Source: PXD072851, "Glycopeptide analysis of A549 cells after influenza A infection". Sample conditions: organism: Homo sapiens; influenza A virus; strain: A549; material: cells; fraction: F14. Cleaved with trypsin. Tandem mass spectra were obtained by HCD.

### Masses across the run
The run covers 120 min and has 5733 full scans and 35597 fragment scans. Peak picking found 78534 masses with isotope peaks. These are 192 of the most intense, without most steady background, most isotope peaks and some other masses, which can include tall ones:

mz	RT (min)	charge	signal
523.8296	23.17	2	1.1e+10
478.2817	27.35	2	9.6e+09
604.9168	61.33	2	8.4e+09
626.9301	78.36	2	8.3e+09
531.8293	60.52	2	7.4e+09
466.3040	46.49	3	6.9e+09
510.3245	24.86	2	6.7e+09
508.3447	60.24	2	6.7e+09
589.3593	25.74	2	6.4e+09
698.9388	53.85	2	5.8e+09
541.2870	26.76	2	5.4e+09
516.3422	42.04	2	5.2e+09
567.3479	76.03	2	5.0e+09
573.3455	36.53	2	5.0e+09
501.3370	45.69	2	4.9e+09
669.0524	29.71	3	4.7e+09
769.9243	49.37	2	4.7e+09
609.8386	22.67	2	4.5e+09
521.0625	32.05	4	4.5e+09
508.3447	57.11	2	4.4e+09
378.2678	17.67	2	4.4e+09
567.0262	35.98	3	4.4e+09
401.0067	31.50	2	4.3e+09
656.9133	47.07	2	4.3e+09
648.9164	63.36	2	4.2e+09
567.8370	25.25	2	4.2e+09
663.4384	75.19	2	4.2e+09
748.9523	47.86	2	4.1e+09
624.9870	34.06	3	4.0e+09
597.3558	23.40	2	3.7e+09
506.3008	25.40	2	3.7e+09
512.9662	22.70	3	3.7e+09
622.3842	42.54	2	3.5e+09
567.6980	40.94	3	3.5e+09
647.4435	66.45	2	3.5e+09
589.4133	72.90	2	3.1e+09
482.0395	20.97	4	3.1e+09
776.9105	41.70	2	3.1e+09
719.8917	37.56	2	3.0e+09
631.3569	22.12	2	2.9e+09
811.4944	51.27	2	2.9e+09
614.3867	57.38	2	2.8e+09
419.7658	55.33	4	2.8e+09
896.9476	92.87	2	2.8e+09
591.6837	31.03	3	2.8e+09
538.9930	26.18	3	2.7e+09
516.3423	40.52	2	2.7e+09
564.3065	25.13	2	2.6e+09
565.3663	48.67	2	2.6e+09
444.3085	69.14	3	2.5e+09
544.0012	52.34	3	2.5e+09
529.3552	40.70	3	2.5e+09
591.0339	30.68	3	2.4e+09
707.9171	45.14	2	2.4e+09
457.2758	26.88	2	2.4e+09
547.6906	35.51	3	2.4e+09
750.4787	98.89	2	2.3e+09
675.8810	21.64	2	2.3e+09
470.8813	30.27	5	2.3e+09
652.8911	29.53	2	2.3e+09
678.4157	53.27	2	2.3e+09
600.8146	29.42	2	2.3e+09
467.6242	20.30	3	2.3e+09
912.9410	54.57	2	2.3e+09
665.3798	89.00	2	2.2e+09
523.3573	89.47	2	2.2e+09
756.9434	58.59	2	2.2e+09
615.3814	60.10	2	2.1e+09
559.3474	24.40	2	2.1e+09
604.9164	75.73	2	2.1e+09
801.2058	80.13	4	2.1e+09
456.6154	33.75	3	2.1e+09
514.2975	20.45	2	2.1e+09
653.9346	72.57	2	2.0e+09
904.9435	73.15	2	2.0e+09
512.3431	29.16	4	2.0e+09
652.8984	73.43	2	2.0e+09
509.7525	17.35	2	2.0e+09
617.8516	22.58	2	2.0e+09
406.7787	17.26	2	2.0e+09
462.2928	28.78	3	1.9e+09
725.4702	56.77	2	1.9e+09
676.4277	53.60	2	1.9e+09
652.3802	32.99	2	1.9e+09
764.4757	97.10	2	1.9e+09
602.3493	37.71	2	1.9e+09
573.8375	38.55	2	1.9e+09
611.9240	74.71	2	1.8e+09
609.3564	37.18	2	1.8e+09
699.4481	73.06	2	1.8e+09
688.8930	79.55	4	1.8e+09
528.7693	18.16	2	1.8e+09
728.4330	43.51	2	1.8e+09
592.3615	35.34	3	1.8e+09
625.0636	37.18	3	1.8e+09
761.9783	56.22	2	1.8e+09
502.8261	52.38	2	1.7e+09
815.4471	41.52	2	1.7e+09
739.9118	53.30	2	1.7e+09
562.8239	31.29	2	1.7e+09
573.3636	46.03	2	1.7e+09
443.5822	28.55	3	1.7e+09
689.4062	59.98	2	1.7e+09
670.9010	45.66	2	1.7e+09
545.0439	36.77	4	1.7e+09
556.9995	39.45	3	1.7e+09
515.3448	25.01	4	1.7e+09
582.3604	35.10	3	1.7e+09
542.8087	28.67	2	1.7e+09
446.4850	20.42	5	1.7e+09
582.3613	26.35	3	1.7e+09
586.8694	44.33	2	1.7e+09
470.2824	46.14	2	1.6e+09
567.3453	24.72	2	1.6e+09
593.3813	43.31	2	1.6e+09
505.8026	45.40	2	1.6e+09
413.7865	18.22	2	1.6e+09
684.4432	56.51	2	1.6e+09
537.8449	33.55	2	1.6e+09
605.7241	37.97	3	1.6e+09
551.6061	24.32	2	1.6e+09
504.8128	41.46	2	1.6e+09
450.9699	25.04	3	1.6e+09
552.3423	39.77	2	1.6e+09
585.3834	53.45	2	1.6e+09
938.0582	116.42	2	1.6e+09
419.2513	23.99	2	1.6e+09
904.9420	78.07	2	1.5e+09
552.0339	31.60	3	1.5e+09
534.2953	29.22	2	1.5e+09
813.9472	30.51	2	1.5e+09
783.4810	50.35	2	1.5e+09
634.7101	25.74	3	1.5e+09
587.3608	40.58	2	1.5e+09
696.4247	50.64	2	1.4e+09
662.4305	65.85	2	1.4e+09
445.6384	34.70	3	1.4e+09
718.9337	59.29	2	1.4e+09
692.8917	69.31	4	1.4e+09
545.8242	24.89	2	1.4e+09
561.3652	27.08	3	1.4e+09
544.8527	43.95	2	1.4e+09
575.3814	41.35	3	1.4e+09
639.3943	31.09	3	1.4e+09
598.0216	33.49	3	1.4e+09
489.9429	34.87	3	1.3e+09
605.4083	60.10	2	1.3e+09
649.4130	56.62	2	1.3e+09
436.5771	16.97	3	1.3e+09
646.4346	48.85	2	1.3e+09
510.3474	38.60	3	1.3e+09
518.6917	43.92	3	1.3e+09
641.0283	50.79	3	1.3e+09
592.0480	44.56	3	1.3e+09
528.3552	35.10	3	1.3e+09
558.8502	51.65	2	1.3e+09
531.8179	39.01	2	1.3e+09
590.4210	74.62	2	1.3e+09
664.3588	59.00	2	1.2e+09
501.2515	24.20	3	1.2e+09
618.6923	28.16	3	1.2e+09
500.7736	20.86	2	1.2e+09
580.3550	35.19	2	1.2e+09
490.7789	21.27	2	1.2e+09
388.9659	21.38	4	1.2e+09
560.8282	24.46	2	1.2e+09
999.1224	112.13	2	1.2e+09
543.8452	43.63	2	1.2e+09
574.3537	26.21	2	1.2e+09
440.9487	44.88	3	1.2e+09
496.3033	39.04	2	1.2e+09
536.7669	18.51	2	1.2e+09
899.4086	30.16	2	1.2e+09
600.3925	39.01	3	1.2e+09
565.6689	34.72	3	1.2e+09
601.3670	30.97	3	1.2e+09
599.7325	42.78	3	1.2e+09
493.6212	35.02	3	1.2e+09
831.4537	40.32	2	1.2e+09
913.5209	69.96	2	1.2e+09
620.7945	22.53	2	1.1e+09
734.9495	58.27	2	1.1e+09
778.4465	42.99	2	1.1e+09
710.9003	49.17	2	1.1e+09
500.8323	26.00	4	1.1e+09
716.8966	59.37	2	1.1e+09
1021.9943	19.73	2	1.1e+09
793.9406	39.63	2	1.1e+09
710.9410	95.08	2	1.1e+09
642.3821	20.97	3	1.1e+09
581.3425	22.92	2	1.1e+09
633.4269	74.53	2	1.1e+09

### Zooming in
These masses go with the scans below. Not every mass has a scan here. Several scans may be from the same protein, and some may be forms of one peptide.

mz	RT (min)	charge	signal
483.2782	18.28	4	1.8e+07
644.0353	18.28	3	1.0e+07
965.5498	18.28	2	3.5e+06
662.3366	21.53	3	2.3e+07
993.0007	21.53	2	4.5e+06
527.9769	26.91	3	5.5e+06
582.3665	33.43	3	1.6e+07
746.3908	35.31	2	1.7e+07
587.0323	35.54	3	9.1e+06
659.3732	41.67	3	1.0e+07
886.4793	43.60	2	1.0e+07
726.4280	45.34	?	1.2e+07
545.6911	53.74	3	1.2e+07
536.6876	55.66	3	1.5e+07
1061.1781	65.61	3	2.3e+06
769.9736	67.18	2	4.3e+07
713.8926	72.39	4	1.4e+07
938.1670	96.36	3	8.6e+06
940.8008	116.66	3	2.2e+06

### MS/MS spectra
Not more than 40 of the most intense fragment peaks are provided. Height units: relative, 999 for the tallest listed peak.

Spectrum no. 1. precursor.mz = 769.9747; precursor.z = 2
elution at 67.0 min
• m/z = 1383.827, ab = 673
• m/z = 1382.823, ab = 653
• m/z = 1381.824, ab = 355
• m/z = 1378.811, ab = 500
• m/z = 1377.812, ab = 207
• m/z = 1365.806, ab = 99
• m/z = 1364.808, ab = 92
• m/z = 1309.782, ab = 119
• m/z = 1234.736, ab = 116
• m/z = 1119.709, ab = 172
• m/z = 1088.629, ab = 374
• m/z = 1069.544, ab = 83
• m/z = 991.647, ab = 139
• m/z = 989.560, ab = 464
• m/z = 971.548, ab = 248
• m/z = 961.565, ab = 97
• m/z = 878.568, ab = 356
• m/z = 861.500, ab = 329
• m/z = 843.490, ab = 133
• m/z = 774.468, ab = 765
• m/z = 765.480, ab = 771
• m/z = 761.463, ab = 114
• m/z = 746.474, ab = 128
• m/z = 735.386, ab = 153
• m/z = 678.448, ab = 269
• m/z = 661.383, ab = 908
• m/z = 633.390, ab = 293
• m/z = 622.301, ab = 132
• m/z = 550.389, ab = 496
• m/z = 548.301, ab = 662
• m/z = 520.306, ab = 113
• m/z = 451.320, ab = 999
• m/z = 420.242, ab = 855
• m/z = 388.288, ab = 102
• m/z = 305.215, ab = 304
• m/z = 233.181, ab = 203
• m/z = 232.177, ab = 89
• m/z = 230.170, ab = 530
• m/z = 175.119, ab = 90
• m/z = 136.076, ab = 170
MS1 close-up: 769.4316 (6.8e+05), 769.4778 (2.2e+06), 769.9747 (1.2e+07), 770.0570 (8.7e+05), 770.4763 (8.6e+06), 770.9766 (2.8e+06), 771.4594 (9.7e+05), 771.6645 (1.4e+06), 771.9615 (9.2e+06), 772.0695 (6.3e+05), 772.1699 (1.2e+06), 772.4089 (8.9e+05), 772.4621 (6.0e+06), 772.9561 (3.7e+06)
Assignments: 451.320: y1 +K[TMTpro]; 550.389: y2 +V; 678.448: y3 +Q; 765.480: y4 +S; 878.568: y5 +L; 991.647: y6 +L; 1119.709: y7 +Q; 420.242: b1 +[TMTpro]-D; 548.301: b2 +Q; 661.383: b3 +L; 774.468: b4 +L; 861.500: b5 +S; 989.560: b6 +Q; 1088.629: b7 +V; 843.490: b5-H2O; 971.548: b6-H2O; 520.306: a2; 633.390: a3; 746.474: a4; 961.565: a6; 761.463: parent-NH3^2+; 305.215: whole tag
Assignment: [TMTpro]-DQLLSQVK[TMTpro] (prob. 99%)
From: Golgin subfamily B member 1 (GOLGB1, Q14789)

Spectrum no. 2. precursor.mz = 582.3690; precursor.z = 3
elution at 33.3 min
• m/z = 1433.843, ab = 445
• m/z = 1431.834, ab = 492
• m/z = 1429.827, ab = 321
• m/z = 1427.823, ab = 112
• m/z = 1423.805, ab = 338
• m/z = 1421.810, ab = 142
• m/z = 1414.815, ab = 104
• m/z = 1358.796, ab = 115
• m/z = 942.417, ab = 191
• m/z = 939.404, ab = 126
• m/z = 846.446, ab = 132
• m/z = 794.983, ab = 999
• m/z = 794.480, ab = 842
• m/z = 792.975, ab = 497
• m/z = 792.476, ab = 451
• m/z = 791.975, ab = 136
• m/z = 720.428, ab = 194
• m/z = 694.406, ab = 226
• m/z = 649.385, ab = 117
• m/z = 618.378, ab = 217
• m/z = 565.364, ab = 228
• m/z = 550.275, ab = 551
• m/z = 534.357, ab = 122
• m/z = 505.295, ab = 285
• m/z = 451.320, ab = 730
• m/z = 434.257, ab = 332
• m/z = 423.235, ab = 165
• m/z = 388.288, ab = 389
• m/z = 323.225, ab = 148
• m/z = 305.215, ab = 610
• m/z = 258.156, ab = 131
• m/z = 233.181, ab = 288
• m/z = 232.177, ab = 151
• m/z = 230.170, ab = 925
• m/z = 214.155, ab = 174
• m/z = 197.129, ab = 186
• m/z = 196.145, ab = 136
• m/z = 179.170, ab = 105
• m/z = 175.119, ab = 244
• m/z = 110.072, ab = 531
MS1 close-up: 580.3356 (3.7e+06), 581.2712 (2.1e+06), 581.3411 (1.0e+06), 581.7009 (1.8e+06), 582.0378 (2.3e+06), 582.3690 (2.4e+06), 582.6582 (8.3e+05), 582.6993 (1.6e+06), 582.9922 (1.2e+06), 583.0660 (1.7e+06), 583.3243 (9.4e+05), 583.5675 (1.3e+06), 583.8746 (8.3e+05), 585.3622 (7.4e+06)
Assignments: 451.320: y1 +K[TMTpro]; 565.364: y2 +N; 694.406: y3 +E; 434.257: b1 +[TMTpro]-E; 505.295: b2 +A; 618.378: b3 +L; 305.215: whole tag
Assignment: [TMTpro]-EALK[TMTpro]ENK[TMTpro] at M+1 (prob. 99%)
From: Golgin subfamily B member 1 (GOLGB1, Q14789)

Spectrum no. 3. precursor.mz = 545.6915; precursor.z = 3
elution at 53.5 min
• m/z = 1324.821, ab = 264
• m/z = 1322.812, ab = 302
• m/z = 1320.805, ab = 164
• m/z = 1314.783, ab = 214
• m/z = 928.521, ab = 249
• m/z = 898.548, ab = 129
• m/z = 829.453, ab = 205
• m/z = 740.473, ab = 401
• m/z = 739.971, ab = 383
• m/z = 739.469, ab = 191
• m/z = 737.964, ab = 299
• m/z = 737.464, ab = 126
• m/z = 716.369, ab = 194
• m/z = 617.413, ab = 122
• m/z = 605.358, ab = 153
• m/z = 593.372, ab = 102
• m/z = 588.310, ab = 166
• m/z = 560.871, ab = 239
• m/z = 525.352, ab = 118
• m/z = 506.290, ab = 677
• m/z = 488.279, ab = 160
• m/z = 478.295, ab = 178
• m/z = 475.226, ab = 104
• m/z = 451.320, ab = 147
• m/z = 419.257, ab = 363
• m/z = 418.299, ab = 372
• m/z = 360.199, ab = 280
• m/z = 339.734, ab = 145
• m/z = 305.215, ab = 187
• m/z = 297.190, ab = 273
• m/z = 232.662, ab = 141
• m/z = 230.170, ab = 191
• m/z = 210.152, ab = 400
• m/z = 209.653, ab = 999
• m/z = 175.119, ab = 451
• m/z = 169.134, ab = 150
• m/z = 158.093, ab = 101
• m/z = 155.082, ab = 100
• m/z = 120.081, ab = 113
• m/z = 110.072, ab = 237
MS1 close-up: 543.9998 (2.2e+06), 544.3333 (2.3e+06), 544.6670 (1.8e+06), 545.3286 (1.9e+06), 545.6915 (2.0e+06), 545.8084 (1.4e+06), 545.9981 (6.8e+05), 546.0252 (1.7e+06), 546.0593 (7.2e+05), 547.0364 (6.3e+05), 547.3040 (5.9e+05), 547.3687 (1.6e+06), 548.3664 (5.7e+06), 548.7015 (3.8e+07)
Assignments: 175.119: y1 +R; 898.548: y8; 525.352: b4^2+; 560.871: b5^2+ +A; 617.413: b6^2+ +L; 158.093: y1-NH3; 305.215: whole tag
Assignment: [TMTpro]-K[TMTpro]LQAALINR (prob. 90%)
From: Golgin subfamily B member 1 (GOLGB1, Q14789)

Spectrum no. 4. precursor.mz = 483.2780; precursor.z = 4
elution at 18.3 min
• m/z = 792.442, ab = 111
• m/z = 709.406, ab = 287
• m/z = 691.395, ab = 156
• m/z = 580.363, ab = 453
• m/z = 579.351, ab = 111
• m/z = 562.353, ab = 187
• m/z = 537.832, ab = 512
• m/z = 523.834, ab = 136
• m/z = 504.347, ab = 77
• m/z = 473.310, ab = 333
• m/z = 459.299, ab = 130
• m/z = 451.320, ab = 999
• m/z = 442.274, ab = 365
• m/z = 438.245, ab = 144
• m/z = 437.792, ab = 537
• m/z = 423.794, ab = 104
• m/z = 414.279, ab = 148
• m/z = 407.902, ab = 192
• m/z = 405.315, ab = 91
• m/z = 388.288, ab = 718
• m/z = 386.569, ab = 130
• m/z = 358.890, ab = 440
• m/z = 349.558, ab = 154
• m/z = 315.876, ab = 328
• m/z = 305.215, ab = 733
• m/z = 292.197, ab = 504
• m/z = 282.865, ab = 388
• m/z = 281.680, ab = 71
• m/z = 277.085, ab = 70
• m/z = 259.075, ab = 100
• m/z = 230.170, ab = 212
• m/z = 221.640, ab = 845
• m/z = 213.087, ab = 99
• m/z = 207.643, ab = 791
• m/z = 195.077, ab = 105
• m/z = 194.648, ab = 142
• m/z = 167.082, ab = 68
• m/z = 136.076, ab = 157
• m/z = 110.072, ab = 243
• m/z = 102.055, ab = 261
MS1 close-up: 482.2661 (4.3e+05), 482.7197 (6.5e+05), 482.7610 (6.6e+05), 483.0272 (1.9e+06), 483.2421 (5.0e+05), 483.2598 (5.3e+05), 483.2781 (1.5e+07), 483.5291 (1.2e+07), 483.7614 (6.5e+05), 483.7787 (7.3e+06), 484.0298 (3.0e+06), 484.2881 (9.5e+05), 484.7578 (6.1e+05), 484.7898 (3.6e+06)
Assignments: 451.320: y1 +K[TMTpro]; 580.363: y2 +E; 709.406: y3 +E; 442.274: b1 +[TMTpro]-H; 221.640: b1^2+; 437.792: b2^2+ +K[TMTpro]; 292.197: b2^3+; 473.310: b3^2+ +A; 315.876: b3^3+; 537.832: b4^2+ +E; 358.890: b4^3+; 407.902: b5^3+ +M[Oxidation]; 562.353: y2-H2O; 281.680: y2-H2O^2+; 691.395: y3-H2O; 792.442: y4-CH4SO; 414.279: a1; 259.075: internal EM[Oxidation]-H2O; 277.085: internal EM[Oxidation]; 504.347: internal K[TMTpro]A; 102.055: imm. E; 110.072: imm. H; 305.215: whole tag
Assignment: [TMTpro]-HK[TMTpro]AEM[Oxidation]EEK[TMTpro] (prob. 99%)
From: Golgin subfamily B member 1 (GOLGB1, Q14789)

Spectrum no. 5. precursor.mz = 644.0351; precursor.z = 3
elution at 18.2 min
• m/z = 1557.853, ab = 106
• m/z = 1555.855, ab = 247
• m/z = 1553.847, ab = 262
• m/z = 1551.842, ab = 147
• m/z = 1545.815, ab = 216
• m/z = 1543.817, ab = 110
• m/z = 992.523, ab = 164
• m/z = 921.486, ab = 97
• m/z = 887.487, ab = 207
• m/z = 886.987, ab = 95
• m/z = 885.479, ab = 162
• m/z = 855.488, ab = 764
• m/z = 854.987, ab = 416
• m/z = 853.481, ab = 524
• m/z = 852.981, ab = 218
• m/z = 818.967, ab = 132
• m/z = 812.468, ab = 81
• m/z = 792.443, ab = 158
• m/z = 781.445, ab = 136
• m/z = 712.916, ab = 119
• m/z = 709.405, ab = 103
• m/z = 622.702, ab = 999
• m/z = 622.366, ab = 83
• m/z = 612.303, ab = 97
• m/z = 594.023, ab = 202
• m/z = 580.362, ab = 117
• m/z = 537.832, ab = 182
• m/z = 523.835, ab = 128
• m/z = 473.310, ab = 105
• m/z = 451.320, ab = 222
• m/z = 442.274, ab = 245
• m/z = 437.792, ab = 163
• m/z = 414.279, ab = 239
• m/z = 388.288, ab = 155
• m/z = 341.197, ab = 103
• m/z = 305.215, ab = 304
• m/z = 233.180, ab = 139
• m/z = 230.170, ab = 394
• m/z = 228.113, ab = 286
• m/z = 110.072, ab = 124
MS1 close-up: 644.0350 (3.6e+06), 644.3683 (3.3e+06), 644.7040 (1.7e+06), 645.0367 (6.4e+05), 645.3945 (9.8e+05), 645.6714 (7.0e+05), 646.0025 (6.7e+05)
The same neutral mass as scan 4, at another charge and at about the same time. The peaks in common include that scan's b1, b2^2+, b3^2+, b4^2+, y1, y2 and y3.
Assignments: 451.320: y1 +K[TMTpro]; 580.362: y2 +E; 709.405: y3 +E; 442.274: b1 +[TMTpro]-H; 437.792: b2^2+ +K[TMTpro]; 473.310: b3^2+ +A; 537.832: b4^2+ +E; 792.443: y4-CH4SO; 921.486: y5-CH4SO; 992.523: y6-CH4SO; 414.279: a1; 622.702: parent-CH4SO^3+; 110.072: imm. H; 305.215: whole tag
Assignment: [TMTpro]-HK[TMTpro]AEM[Oxidation]EEK[TMTpro] (prob. 99%)
From: Golgin subfamily B member 1 (GOLGB1, Q14789)

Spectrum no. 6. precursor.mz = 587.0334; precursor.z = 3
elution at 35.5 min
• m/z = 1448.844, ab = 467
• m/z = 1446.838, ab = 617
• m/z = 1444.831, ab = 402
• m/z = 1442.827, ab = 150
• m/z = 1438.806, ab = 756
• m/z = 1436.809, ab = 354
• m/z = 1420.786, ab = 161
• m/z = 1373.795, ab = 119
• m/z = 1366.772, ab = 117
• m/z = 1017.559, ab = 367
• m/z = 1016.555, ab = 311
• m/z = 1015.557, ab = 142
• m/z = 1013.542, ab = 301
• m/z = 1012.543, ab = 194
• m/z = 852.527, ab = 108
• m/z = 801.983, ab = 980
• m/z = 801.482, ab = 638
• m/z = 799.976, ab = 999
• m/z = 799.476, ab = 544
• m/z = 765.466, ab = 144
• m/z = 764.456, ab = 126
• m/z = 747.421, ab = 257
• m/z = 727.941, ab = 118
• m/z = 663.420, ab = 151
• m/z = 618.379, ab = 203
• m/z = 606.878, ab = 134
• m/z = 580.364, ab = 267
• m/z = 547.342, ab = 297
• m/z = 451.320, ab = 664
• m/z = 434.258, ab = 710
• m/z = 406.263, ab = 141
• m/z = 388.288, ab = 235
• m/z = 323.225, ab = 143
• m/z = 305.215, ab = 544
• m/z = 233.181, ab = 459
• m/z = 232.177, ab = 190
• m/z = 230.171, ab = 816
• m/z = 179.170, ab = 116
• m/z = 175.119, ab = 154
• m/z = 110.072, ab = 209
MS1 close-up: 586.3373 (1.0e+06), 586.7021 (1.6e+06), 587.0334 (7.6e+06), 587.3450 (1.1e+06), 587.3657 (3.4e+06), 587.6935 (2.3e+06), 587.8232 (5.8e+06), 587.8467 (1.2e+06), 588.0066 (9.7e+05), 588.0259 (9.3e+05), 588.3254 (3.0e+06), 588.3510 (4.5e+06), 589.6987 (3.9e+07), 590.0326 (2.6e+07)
Assignments: 451.320: y1 +K[TMTpro]; 580.364: y2 +E; 606.878: y5^2+ +AEK[TMTpro]; 663.420: y6^2+ +I; 434.258: b1 +[TMTpro]-E; 547.342: b2 +I; 618.379: b3 +A; 747.421: b4 +E; 406.263: a1; 305.215: whole tag
Assignment: [TMTpro]-EIAEK[TMTpro]EK[TMTpro] (prob. 98%)
From: Radixin (RDX, P35241)

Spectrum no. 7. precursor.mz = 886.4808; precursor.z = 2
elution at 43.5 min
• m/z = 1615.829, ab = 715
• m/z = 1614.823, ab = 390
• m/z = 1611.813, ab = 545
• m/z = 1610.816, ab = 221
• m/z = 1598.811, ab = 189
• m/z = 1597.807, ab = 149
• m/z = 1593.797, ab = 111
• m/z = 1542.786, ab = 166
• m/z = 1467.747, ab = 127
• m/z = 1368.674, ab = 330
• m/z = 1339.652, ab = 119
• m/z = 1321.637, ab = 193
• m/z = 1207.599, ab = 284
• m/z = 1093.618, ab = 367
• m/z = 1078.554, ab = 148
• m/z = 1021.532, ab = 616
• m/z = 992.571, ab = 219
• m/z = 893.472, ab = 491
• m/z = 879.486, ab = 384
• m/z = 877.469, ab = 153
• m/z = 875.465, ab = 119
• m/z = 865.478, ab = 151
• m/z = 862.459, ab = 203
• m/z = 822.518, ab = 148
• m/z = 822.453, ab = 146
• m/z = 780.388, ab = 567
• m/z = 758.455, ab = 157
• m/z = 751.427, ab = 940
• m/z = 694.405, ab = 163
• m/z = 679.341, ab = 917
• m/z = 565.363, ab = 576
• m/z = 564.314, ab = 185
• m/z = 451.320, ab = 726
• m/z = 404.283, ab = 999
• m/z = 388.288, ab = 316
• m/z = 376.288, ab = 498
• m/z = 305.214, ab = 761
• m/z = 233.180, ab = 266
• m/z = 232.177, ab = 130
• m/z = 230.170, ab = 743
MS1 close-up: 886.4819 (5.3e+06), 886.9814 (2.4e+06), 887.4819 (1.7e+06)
Assignments: 451.320: y1 +K[TMTpro]; 565.363: y2 +N; 694.405: y3 +E; 751.427: y4 +G; 879.486: y5 +Q; 992.571: y6 +L; 1093.618: y7 +T; 1368.674: y9 +C[Carbamidomethyl]D; 404.283: b1 +[TMTpro]-V; 564.314: b2 +C[Carbamidomethyl]; 679.341: b3 +D; 780.388: b4 +T; 893.472: b5 +L; 1021.532: b6 +Q; 1078.554: b7 +G; 1207.599: b8 +E; 1321.637: b9 +N; 862.459: y5-NH3; 875.465: b5-H2O; 376.288: a1; 865.478: a5; 877.469: parent-H2O^2+; 305.214: whole tag
Assignment: [TMTpro]-VC[Carbamidomethyl]DTLQGENK[TMTpro] (prob. 99%)
From: Golgin subfamily B member 1 (GOLGB1, Q14789)

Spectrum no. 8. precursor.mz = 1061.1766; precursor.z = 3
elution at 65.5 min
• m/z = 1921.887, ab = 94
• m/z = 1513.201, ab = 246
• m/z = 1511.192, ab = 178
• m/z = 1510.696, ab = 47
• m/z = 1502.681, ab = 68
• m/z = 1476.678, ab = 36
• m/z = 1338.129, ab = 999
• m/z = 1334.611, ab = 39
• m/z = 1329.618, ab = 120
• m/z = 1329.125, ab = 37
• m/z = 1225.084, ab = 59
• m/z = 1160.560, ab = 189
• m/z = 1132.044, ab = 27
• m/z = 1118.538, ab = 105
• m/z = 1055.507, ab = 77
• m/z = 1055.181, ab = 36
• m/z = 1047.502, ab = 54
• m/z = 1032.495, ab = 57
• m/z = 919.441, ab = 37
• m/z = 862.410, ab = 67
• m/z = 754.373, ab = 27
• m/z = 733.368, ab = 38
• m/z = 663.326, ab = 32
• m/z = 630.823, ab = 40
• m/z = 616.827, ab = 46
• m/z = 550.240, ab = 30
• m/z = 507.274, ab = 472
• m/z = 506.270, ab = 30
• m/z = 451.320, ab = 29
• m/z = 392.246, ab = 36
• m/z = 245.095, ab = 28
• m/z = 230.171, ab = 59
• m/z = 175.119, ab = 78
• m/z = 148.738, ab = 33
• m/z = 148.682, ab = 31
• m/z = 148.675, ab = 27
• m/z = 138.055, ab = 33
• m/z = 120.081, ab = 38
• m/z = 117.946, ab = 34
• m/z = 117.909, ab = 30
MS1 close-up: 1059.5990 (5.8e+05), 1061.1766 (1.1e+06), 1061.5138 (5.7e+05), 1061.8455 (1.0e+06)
Assignments: 175.119: y1 +R; 550.240: y4 +C[Carbamidomethyl]NT; 663.326: y5 +L; 919.441: y7 +QQ; 1047.502: y8 +Q; 1118.538: y9 +A; 1334.611: y11 +SE; 1921.887: y16; 1160.560: y19^2+ +LRE; 1225.084: y20^2+ +E; 1338.129: y22^2+ +PE; 392.246: b1 +[TMTpro]-S; 507.274: b2 +D; 733.368: b4 +PE; 862.410: b5 +E; 630.823: b8^2+ +LRE; 1032.495: b15^2+; 1132.044: b17^2+ +AQ; 1329.125: y22-H2O^2+; 1329.618: y22-NH3^2+; 1055.181: parent-H2O^3+; 1055.507: parent-NH3^3+; 754.373: internal PEELRE; 120.081: imm. F
Assignment: [TMTpro]-SDPEELREPQQSFSEAQQQLC[Carbamidomethyl]NTR (prob. 99%)
From: Golgin subfamily B member 1 (GOLGB1, Q14789)

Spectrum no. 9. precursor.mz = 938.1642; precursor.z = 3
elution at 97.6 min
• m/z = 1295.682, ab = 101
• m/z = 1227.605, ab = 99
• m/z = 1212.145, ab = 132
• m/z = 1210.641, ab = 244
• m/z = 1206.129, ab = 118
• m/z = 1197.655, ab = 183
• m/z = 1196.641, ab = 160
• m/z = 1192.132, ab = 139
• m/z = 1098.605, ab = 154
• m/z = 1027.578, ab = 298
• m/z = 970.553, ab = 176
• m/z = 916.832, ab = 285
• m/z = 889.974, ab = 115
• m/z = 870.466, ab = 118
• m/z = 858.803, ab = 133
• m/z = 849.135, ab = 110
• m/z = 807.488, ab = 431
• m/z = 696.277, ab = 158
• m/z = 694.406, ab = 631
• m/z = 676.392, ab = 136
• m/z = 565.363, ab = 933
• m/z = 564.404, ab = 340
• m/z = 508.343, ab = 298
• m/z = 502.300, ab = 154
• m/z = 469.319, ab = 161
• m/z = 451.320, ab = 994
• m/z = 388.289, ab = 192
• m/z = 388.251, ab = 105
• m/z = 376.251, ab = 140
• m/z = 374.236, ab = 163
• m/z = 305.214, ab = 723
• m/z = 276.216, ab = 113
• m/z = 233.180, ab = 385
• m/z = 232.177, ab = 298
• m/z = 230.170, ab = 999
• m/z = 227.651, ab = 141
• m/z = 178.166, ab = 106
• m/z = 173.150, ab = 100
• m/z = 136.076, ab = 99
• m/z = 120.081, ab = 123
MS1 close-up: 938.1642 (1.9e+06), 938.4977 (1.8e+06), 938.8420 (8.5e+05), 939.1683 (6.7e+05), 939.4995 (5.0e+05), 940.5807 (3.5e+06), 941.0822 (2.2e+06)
Assignments: no assignments
Assignment: not identified

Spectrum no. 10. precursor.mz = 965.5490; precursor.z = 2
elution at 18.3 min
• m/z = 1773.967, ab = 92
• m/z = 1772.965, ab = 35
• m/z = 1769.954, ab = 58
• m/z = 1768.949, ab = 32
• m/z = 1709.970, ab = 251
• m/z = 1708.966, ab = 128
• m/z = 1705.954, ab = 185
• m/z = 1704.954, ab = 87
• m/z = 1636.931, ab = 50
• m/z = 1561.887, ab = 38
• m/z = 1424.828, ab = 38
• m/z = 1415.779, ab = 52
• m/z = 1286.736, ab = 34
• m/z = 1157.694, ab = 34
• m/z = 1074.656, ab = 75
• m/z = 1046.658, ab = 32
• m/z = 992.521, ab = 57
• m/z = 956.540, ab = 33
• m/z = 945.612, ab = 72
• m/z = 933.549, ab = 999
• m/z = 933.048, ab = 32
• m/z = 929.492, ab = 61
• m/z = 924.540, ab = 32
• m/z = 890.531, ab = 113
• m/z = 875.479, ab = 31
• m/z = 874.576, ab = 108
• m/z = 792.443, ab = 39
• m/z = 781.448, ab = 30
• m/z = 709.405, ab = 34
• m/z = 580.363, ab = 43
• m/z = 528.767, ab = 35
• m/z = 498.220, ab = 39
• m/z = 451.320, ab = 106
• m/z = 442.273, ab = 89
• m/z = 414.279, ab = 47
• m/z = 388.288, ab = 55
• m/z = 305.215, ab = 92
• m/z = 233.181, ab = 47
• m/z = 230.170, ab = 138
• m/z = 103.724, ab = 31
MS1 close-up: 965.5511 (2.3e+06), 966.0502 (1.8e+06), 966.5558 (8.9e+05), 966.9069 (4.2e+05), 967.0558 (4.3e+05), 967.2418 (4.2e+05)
Same neutral mass as scan 5, in a different charge state and at about the same time. Shared peaks include scan 5's b1, y1, y2 and y3.
Assignments: 451.320: y1 +K[TMTpro]; 580.363: y2 +E; 709.405: y3 +E; 528.767: y6^2+ +AEM[Oxidation]; 442.273: b1 +[TMTpro]-H; 874.576: b2 +K[TMTpro]; 945.612: b3 +A; 1074.656: b4 +E; 792.443: y4-CH4SO; 992.521: y6-CH4SO; 1424.828: y7-CH4SO; 1157.694: b5-CH4SO; 1286.736: b6-CH4SO; 1415.779: b7-CH4SO; 414.279: a1; 1046.658: a4; 933.549: parent-CH4SO^2+; 956.540: parent-H2O^2+; 305.215: whole tag
Assignment: [TMTpro]-HK[TMTpro]AEM[Oxidation]EEK[TMTpro] (prob. 99%)
From: Golgin subfamily B member 1 (GOLGB1, Q14789)

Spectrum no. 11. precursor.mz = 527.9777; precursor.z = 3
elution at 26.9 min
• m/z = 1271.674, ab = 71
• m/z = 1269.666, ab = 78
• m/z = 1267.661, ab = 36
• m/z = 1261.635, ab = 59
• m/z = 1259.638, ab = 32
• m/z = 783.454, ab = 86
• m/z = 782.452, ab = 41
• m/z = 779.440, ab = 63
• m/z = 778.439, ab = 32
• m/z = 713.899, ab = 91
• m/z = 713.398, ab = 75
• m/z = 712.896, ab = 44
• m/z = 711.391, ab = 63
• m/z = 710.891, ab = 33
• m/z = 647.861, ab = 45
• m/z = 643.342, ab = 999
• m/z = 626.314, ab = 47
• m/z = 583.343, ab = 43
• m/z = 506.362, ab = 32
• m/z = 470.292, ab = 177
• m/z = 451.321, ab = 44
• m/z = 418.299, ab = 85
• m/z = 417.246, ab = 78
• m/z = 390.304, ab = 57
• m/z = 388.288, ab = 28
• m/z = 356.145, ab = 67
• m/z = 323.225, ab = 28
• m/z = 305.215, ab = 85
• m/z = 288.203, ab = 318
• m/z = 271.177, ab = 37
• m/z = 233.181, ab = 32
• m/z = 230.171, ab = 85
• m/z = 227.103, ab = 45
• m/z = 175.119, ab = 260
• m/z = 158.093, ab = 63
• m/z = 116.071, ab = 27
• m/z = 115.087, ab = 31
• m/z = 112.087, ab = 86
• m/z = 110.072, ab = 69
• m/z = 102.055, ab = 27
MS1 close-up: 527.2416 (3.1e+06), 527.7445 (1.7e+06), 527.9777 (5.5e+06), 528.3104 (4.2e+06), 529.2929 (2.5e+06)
Assignments: 175.119: y1 +R; 288.203: y2 +L; 417.246: y3 +E; 643.342: y5 +PE; 470.292: b3^2+ +[TMTpro]-K[TMTpro]SD; 583.343: b5^2+ +PE; 647.861: b6^2+ +E; 158.093: y1-NH3; 271.177: y2-NH3; 626.314: y5-NH3; 227.103: internal PE; 356.145: internal PEE; 102.055: imm. E; 112.087: imm. R-NH3; 305.215: whole tag
Assignment: [TMTpro]-K[TMTpro]SDPEELR (prob. 65%)
From: Golgin subfamily B member 1 (GOLGB1, Q14789), if the peptide is right

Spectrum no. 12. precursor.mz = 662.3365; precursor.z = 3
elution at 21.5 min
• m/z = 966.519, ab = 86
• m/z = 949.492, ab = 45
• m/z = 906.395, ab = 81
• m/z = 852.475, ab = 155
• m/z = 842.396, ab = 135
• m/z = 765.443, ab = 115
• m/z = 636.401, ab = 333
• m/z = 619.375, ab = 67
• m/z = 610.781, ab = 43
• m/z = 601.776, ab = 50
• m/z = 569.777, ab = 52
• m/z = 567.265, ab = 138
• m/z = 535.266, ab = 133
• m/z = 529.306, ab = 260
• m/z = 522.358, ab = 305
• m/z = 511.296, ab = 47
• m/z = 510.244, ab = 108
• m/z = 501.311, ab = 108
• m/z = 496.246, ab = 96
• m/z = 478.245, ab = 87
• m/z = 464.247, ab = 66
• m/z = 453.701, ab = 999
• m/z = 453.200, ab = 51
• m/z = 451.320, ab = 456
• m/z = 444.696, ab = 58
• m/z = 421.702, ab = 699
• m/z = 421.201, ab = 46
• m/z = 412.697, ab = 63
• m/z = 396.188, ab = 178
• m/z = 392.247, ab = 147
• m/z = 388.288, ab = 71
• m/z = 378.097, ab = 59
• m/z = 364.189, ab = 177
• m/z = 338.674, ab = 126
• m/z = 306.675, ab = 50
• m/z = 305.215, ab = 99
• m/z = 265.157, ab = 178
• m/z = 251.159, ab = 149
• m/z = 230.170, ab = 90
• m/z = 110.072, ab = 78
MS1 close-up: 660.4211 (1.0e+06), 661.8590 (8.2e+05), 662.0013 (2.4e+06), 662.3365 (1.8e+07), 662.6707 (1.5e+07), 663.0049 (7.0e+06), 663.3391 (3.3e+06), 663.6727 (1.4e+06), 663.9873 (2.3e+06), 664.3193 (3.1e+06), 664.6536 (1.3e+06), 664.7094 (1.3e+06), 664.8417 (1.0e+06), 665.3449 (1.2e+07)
Assignments: 451.320: y1 +K[TMTpro]; 522.358: y2 +A; 636.401: y3 +N; 765.443: y4 +E; 852.475: y5 +S; 966.519: y6 +N; 392.247: b1 +[TMTpro]-S; 529.306: b2 +H; 265.157: b2^2+; 338.674: b3^2+ +M[Oxidation]; 396.188: b4^2+ +D; 906.395: b5 +D; 453.701: b5^2+; 510.244: b6^2+ +L; 567.265: b7^2+ +N; 610.781: b8^2+ +S; 619.375: y3-NH3; 949.492: y6-NH3; 511.296: b2-H2O; 842.396: b5-CH4SO; 444.696: b5-H2O^2+; 601.776: b8-H2O^2+; 501.311: a2; 378.097: internal M[Oxidation]DD; 110.072: imm. H; 305.215: whole tag
Assignment: [TMTpro]-SHM[Oxidation]DDLNSENAK[TMTpro] (prob. 99%)
From: Golgin subfamily B member 1 (GOLGB1, Q14789)

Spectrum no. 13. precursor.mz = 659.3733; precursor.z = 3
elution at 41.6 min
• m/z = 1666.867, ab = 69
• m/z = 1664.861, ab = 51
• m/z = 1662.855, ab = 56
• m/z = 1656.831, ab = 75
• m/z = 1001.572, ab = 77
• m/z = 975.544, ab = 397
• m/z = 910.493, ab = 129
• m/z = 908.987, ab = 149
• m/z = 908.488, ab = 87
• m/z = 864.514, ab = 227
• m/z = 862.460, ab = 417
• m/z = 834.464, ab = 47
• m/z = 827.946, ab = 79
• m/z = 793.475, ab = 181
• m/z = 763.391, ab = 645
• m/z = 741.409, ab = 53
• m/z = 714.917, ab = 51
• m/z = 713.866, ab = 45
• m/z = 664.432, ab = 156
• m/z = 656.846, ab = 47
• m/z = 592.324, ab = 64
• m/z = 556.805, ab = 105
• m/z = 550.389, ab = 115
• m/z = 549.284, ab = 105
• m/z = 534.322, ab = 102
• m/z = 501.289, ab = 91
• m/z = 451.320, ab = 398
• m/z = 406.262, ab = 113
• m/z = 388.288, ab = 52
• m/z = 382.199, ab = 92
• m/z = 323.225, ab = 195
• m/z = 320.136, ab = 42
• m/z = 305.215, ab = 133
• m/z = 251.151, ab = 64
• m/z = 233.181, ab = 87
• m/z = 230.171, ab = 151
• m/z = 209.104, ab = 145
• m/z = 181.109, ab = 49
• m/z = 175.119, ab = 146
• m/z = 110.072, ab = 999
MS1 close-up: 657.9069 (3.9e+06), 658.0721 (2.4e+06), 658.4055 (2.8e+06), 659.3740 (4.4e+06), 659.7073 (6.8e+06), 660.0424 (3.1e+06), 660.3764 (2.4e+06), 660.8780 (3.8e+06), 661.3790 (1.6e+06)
Assignments: 451.320: y1 +K[TMTpro]; 550.389: y2 +V; 664.432: y3 +N; 793.475: y4 +E; 864.514: y5 +A; 1001.572: y6 +H; 501.289: y6^2+; 406.262: b1 +[TMTpro]-T; 534.322: b2 +Q; 763.391: b4 +ND; 862.460: b5 +V; 975.544: b6 +L; 556.805: b7^2+ +H; 592.324: b8^2+ +A; 656.846: b9^2+ +E; 713.866: b10^2+ +N; 834.464: a5; 181.109: internal HA-CO; 209.104: internal HA; 251.151: internal LH; 110.072: imm. H; 305.215: whole tag
Assignment: [TMTpro]-TQNDVLHAENVK[TMTpro] (prob. 99%)
From: Radixin (RDX, P35241)

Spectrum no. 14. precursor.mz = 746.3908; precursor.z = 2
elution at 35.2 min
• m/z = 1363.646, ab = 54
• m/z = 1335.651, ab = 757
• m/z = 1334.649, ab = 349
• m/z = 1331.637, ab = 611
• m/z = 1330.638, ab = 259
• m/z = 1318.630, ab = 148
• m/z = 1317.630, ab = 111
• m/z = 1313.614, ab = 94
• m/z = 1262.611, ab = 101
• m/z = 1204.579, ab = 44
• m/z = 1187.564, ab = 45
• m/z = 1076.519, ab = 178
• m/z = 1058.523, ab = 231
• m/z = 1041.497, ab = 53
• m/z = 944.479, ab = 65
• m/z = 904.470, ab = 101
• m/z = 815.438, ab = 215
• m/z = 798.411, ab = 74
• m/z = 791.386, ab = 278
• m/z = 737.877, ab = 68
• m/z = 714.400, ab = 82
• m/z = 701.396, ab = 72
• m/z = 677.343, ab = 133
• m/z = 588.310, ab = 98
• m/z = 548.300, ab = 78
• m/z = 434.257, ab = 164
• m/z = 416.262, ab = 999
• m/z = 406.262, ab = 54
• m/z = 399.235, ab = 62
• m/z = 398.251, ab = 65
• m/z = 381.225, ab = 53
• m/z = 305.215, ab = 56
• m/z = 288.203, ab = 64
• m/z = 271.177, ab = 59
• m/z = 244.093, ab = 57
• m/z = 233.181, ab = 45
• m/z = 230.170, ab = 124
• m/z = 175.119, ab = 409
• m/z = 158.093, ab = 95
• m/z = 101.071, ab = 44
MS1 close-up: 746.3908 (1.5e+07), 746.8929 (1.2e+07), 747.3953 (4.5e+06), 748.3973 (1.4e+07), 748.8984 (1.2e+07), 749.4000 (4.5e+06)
Assignments: 175.119: y1 +R; 288.203: y2 +L; 416.262: y3 +Q; 588.310: y5 +GD; 701.396: y6 +I; 815.438: y7 +N; 944.479: y8 +E; 1058.523: y9 +N; 434.257: b1 +[TMTpro]-E; 548.300: b2 +N; 677.343: b3 +E; 791.386: b4 +N; 904.470: b5 +I; 1076.519: b7 +GD; 1204.579: b8 +Q; 158.093: y1-NH3; 271.177: y2-NH3; 398.251: y3-H2O; 399.235: y3-NH3; 798.411: y7-NH3; 1041.497: y9-NH3; 406.262: a1; 737.877: parent-NH3^2+; 244.093: internal NE; 101.071: imm. Q; 305.215: whole tag
Assignment: [TMTpro]-ENENIGDQLR (prob. 99%)
From: Golgin subfamily B member 1 (GOLGB1, Q14789)

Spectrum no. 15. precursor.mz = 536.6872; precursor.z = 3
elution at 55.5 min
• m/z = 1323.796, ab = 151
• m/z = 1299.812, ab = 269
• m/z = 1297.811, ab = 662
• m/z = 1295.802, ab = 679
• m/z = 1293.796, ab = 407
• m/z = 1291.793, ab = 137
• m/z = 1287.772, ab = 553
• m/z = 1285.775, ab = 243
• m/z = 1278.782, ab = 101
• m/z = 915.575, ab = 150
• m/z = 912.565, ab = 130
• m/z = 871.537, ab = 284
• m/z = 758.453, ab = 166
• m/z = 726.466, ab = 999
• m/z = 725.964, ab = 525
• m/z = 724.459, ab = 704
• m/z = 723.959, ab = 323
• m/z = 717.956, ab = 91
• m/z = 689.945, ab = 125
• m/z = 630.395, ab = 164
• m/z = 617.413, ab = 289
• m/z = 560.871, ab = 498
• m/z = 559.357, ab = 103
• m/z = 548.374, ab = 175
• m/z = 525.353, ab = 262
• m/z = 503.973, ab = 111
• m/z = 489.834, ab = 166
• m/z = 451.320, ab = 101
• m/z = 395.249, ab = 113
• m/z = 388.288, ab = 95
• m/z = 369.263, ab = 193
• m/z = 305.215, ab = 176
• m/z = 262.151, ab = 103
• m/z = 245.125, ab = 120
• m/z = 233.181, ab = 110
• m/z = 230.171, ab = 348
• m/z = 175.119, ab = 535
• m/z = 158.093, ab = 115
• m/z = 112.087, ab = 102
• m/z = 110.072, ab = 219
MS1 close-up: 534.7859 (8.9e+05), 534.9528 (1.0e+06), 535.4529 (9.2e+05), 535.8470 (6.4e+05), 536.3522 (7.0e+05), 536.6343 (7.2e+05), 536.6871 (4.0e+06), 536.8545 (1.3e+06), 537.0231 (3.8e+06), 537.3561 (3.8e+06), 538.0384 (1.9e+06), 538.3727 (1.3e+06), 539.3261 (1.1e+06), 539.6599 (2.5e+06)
Assignments: 175.119: y1 +R; 262.151: y2 +S; 559.357: y5 +ALI; 630.395: y6 +A; 758.453: y7 +Q; 871.537: y8 +L; 369.263: b1^2+ +[TMTpro]-K[TMTpro]; 489.834: b3^2+ +LQ; 525.353: b4^2+ +A; 560.871: b5^2+ +A; 617.413: b6^2+ +L; 158.093: y1-NH3; 245.125: y2-NH3; 112.087: imm. R-NH3; 305.215: whole tag
Assignment: [TMTpro]-K[TMTpro]LQAALISR (prob. 99%)
From: Golgin subfamily B member 1 (GOLGB1, Q14789)

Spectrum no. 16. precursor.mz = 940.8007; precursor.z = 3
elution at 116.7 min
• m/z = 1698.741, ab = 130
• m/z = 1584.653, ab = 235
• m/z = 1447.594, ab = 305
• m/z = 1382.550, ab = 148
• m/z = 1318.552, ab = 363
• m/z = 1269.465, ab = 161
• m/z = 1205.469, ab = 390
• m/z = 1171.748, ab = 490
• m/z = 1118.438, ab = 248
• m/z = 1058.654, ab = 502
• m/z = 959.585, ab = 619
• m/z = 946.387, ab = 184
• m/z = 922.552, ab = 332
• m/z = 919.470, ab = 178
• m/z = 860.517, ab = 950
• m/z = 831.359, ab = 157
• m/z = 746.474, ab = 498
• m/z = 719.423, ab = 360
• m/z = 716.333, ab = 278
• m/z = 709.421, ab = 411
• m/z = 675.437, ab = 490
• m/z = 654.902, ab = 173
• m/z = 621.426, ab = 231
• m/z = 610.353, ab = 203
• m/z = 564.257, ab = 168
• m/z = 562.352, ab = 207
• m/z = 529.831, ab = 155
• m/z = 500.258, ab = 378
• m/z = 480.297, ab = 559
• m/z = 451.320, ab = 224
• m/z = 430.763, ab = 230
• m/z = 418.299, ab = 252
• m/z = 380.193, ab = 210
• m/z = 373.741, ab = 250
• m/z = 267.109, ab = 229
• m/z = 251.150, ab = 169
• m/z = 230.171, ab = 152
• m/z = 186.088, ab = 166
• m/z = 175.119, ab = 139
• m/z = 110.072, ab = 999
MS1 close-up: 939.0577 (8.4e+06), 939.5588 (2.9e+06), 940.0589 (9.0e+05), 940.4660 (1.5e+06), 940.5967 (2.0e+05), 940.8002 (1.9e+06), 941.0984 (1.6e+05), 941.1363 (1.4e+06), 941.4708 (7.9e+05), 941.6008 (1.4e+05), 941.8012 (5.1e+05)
Assignments: 175.119: y1 +R; 564.257: y4 +QNM[Oxidation]; 1269.465: y11; 1382.550: y12 +L; 418.299: b1 +[TMTpro]-L; 562.352: b3 +SG; 675.437: b4 +L; 746.474: b5 +A; 860.517: b6 +N; 959.585: b7 +V; 1058.654: b8 +V; 1171.748: b9 +L; 654.902: b10^2+ +H; 719.423: b11^2+ +E; 500.258: y4-CH4SO; 716.333: y6-CH4SO; 831.359: y7-CH4SO; 946.387: y8-CH4SO; 1118.438: y10-CH4SO; 1205.469: y11-CH4SO; 1318.552: y12-CH4SO; 1447.594: y13-CH4SO; 1584.653: y14-CH4SO; 186.088: internal AN; 251.150: internal LH; 267.109: internal HE; 380.193: internal LHE; 110.072: imm. H
Assignment: [TMTpro]-LSGLANVVLHELSGDDDTDQNM[Oxidation]R at M+1 (prob. 99%)
From: Golgin subfamily B member 1 (GOLGB1, Q14789)

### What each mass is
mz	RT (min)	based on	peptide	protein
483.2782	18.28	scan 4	[TMTpro]-HK[TMTpro]AEM[Oxidation]EEK[TMTpro]	GOLGB1
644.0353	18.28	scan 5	[TMTpro]-HK[TMTpro]AEM[Oxidation]EEK[TMTpro]	GOLGB1
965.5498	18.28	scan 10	[TMTpro]-HK[TMTpro]AEM[Oxidation]EEK[TMTpro]	GOLGB1
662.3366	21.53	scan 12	[TMTpro]-SHM[Oxidation]DDLNSENAK[TMTpro]	GOLGB1
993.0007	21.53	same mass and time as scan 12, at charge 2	[TMTpro]-SHM[Oxidation]DDLNSENAK[TMTpro]	GOLGB1
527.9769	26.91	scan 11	[TMTpro]-K[TMTpro]SDPEELR (uncertain)	GOLGB1, if the peptide is right
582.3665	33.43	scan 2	[TMTpro]-EALK[TMTpro]ENK[TMTpro] at M+1	GOLGB1
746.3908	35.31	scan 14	[TMTpro]-ENENIGDQLR	GOLGB1
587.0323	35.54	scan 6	[TMTpro]-EIAEK[TMTpro]EK[TMTpro]	RDX
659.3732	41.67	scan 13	[TMTpro]-TQNDVLHAENVK[TMTpro]	RDX
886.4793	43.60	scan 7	[TMTpro]-VC[Carbamidomethyl]DTLQGENK[TMTpro]	GOLGB1
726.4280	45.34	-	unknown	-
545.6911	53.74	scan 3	[TMTpro]-K[TMTpro]LQAALINR	GOLGB1
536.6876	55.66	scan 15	[TMTpro]-K[TMTpro]LQAALISR	GOLGB1
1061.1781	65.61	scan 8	[TMTpro]-SDPEELREPQQSFSEAQQQLC[Carbamidomethyl]NTR	GOLGB1
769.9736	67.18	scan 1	[TMTpro]-DQLLSQVK[TMTpro]	GOLGB1
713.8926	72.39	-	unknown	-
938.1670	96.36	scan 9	unknown	-
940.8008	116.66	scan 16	[TMTpro]-LSGLANVVLHELSGDDDTDQNM[Oxidation]R at M+1	GOLGB1

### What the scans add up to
- Scans 1, 2, 3, 4, 5, 7, 8, 10, 12, 14, 15 and 16: 10 peptides of Golgin subfamily B member 1 (GOLGB1, Q14789). These scans cover residues 5-27, 370-377, 747-754, 994-1002, 1225-1234, 1484-1492, 1494-1500, 2278-2287, 2517-2528 and 3124-3147 of its 3259 residues. Scan 11 may belong here too.
- Scans 6 and 13: 2 peptides of Radixin (RDX, P35241). These scans cover residues 331-337 and 545-556 of its 583 residues.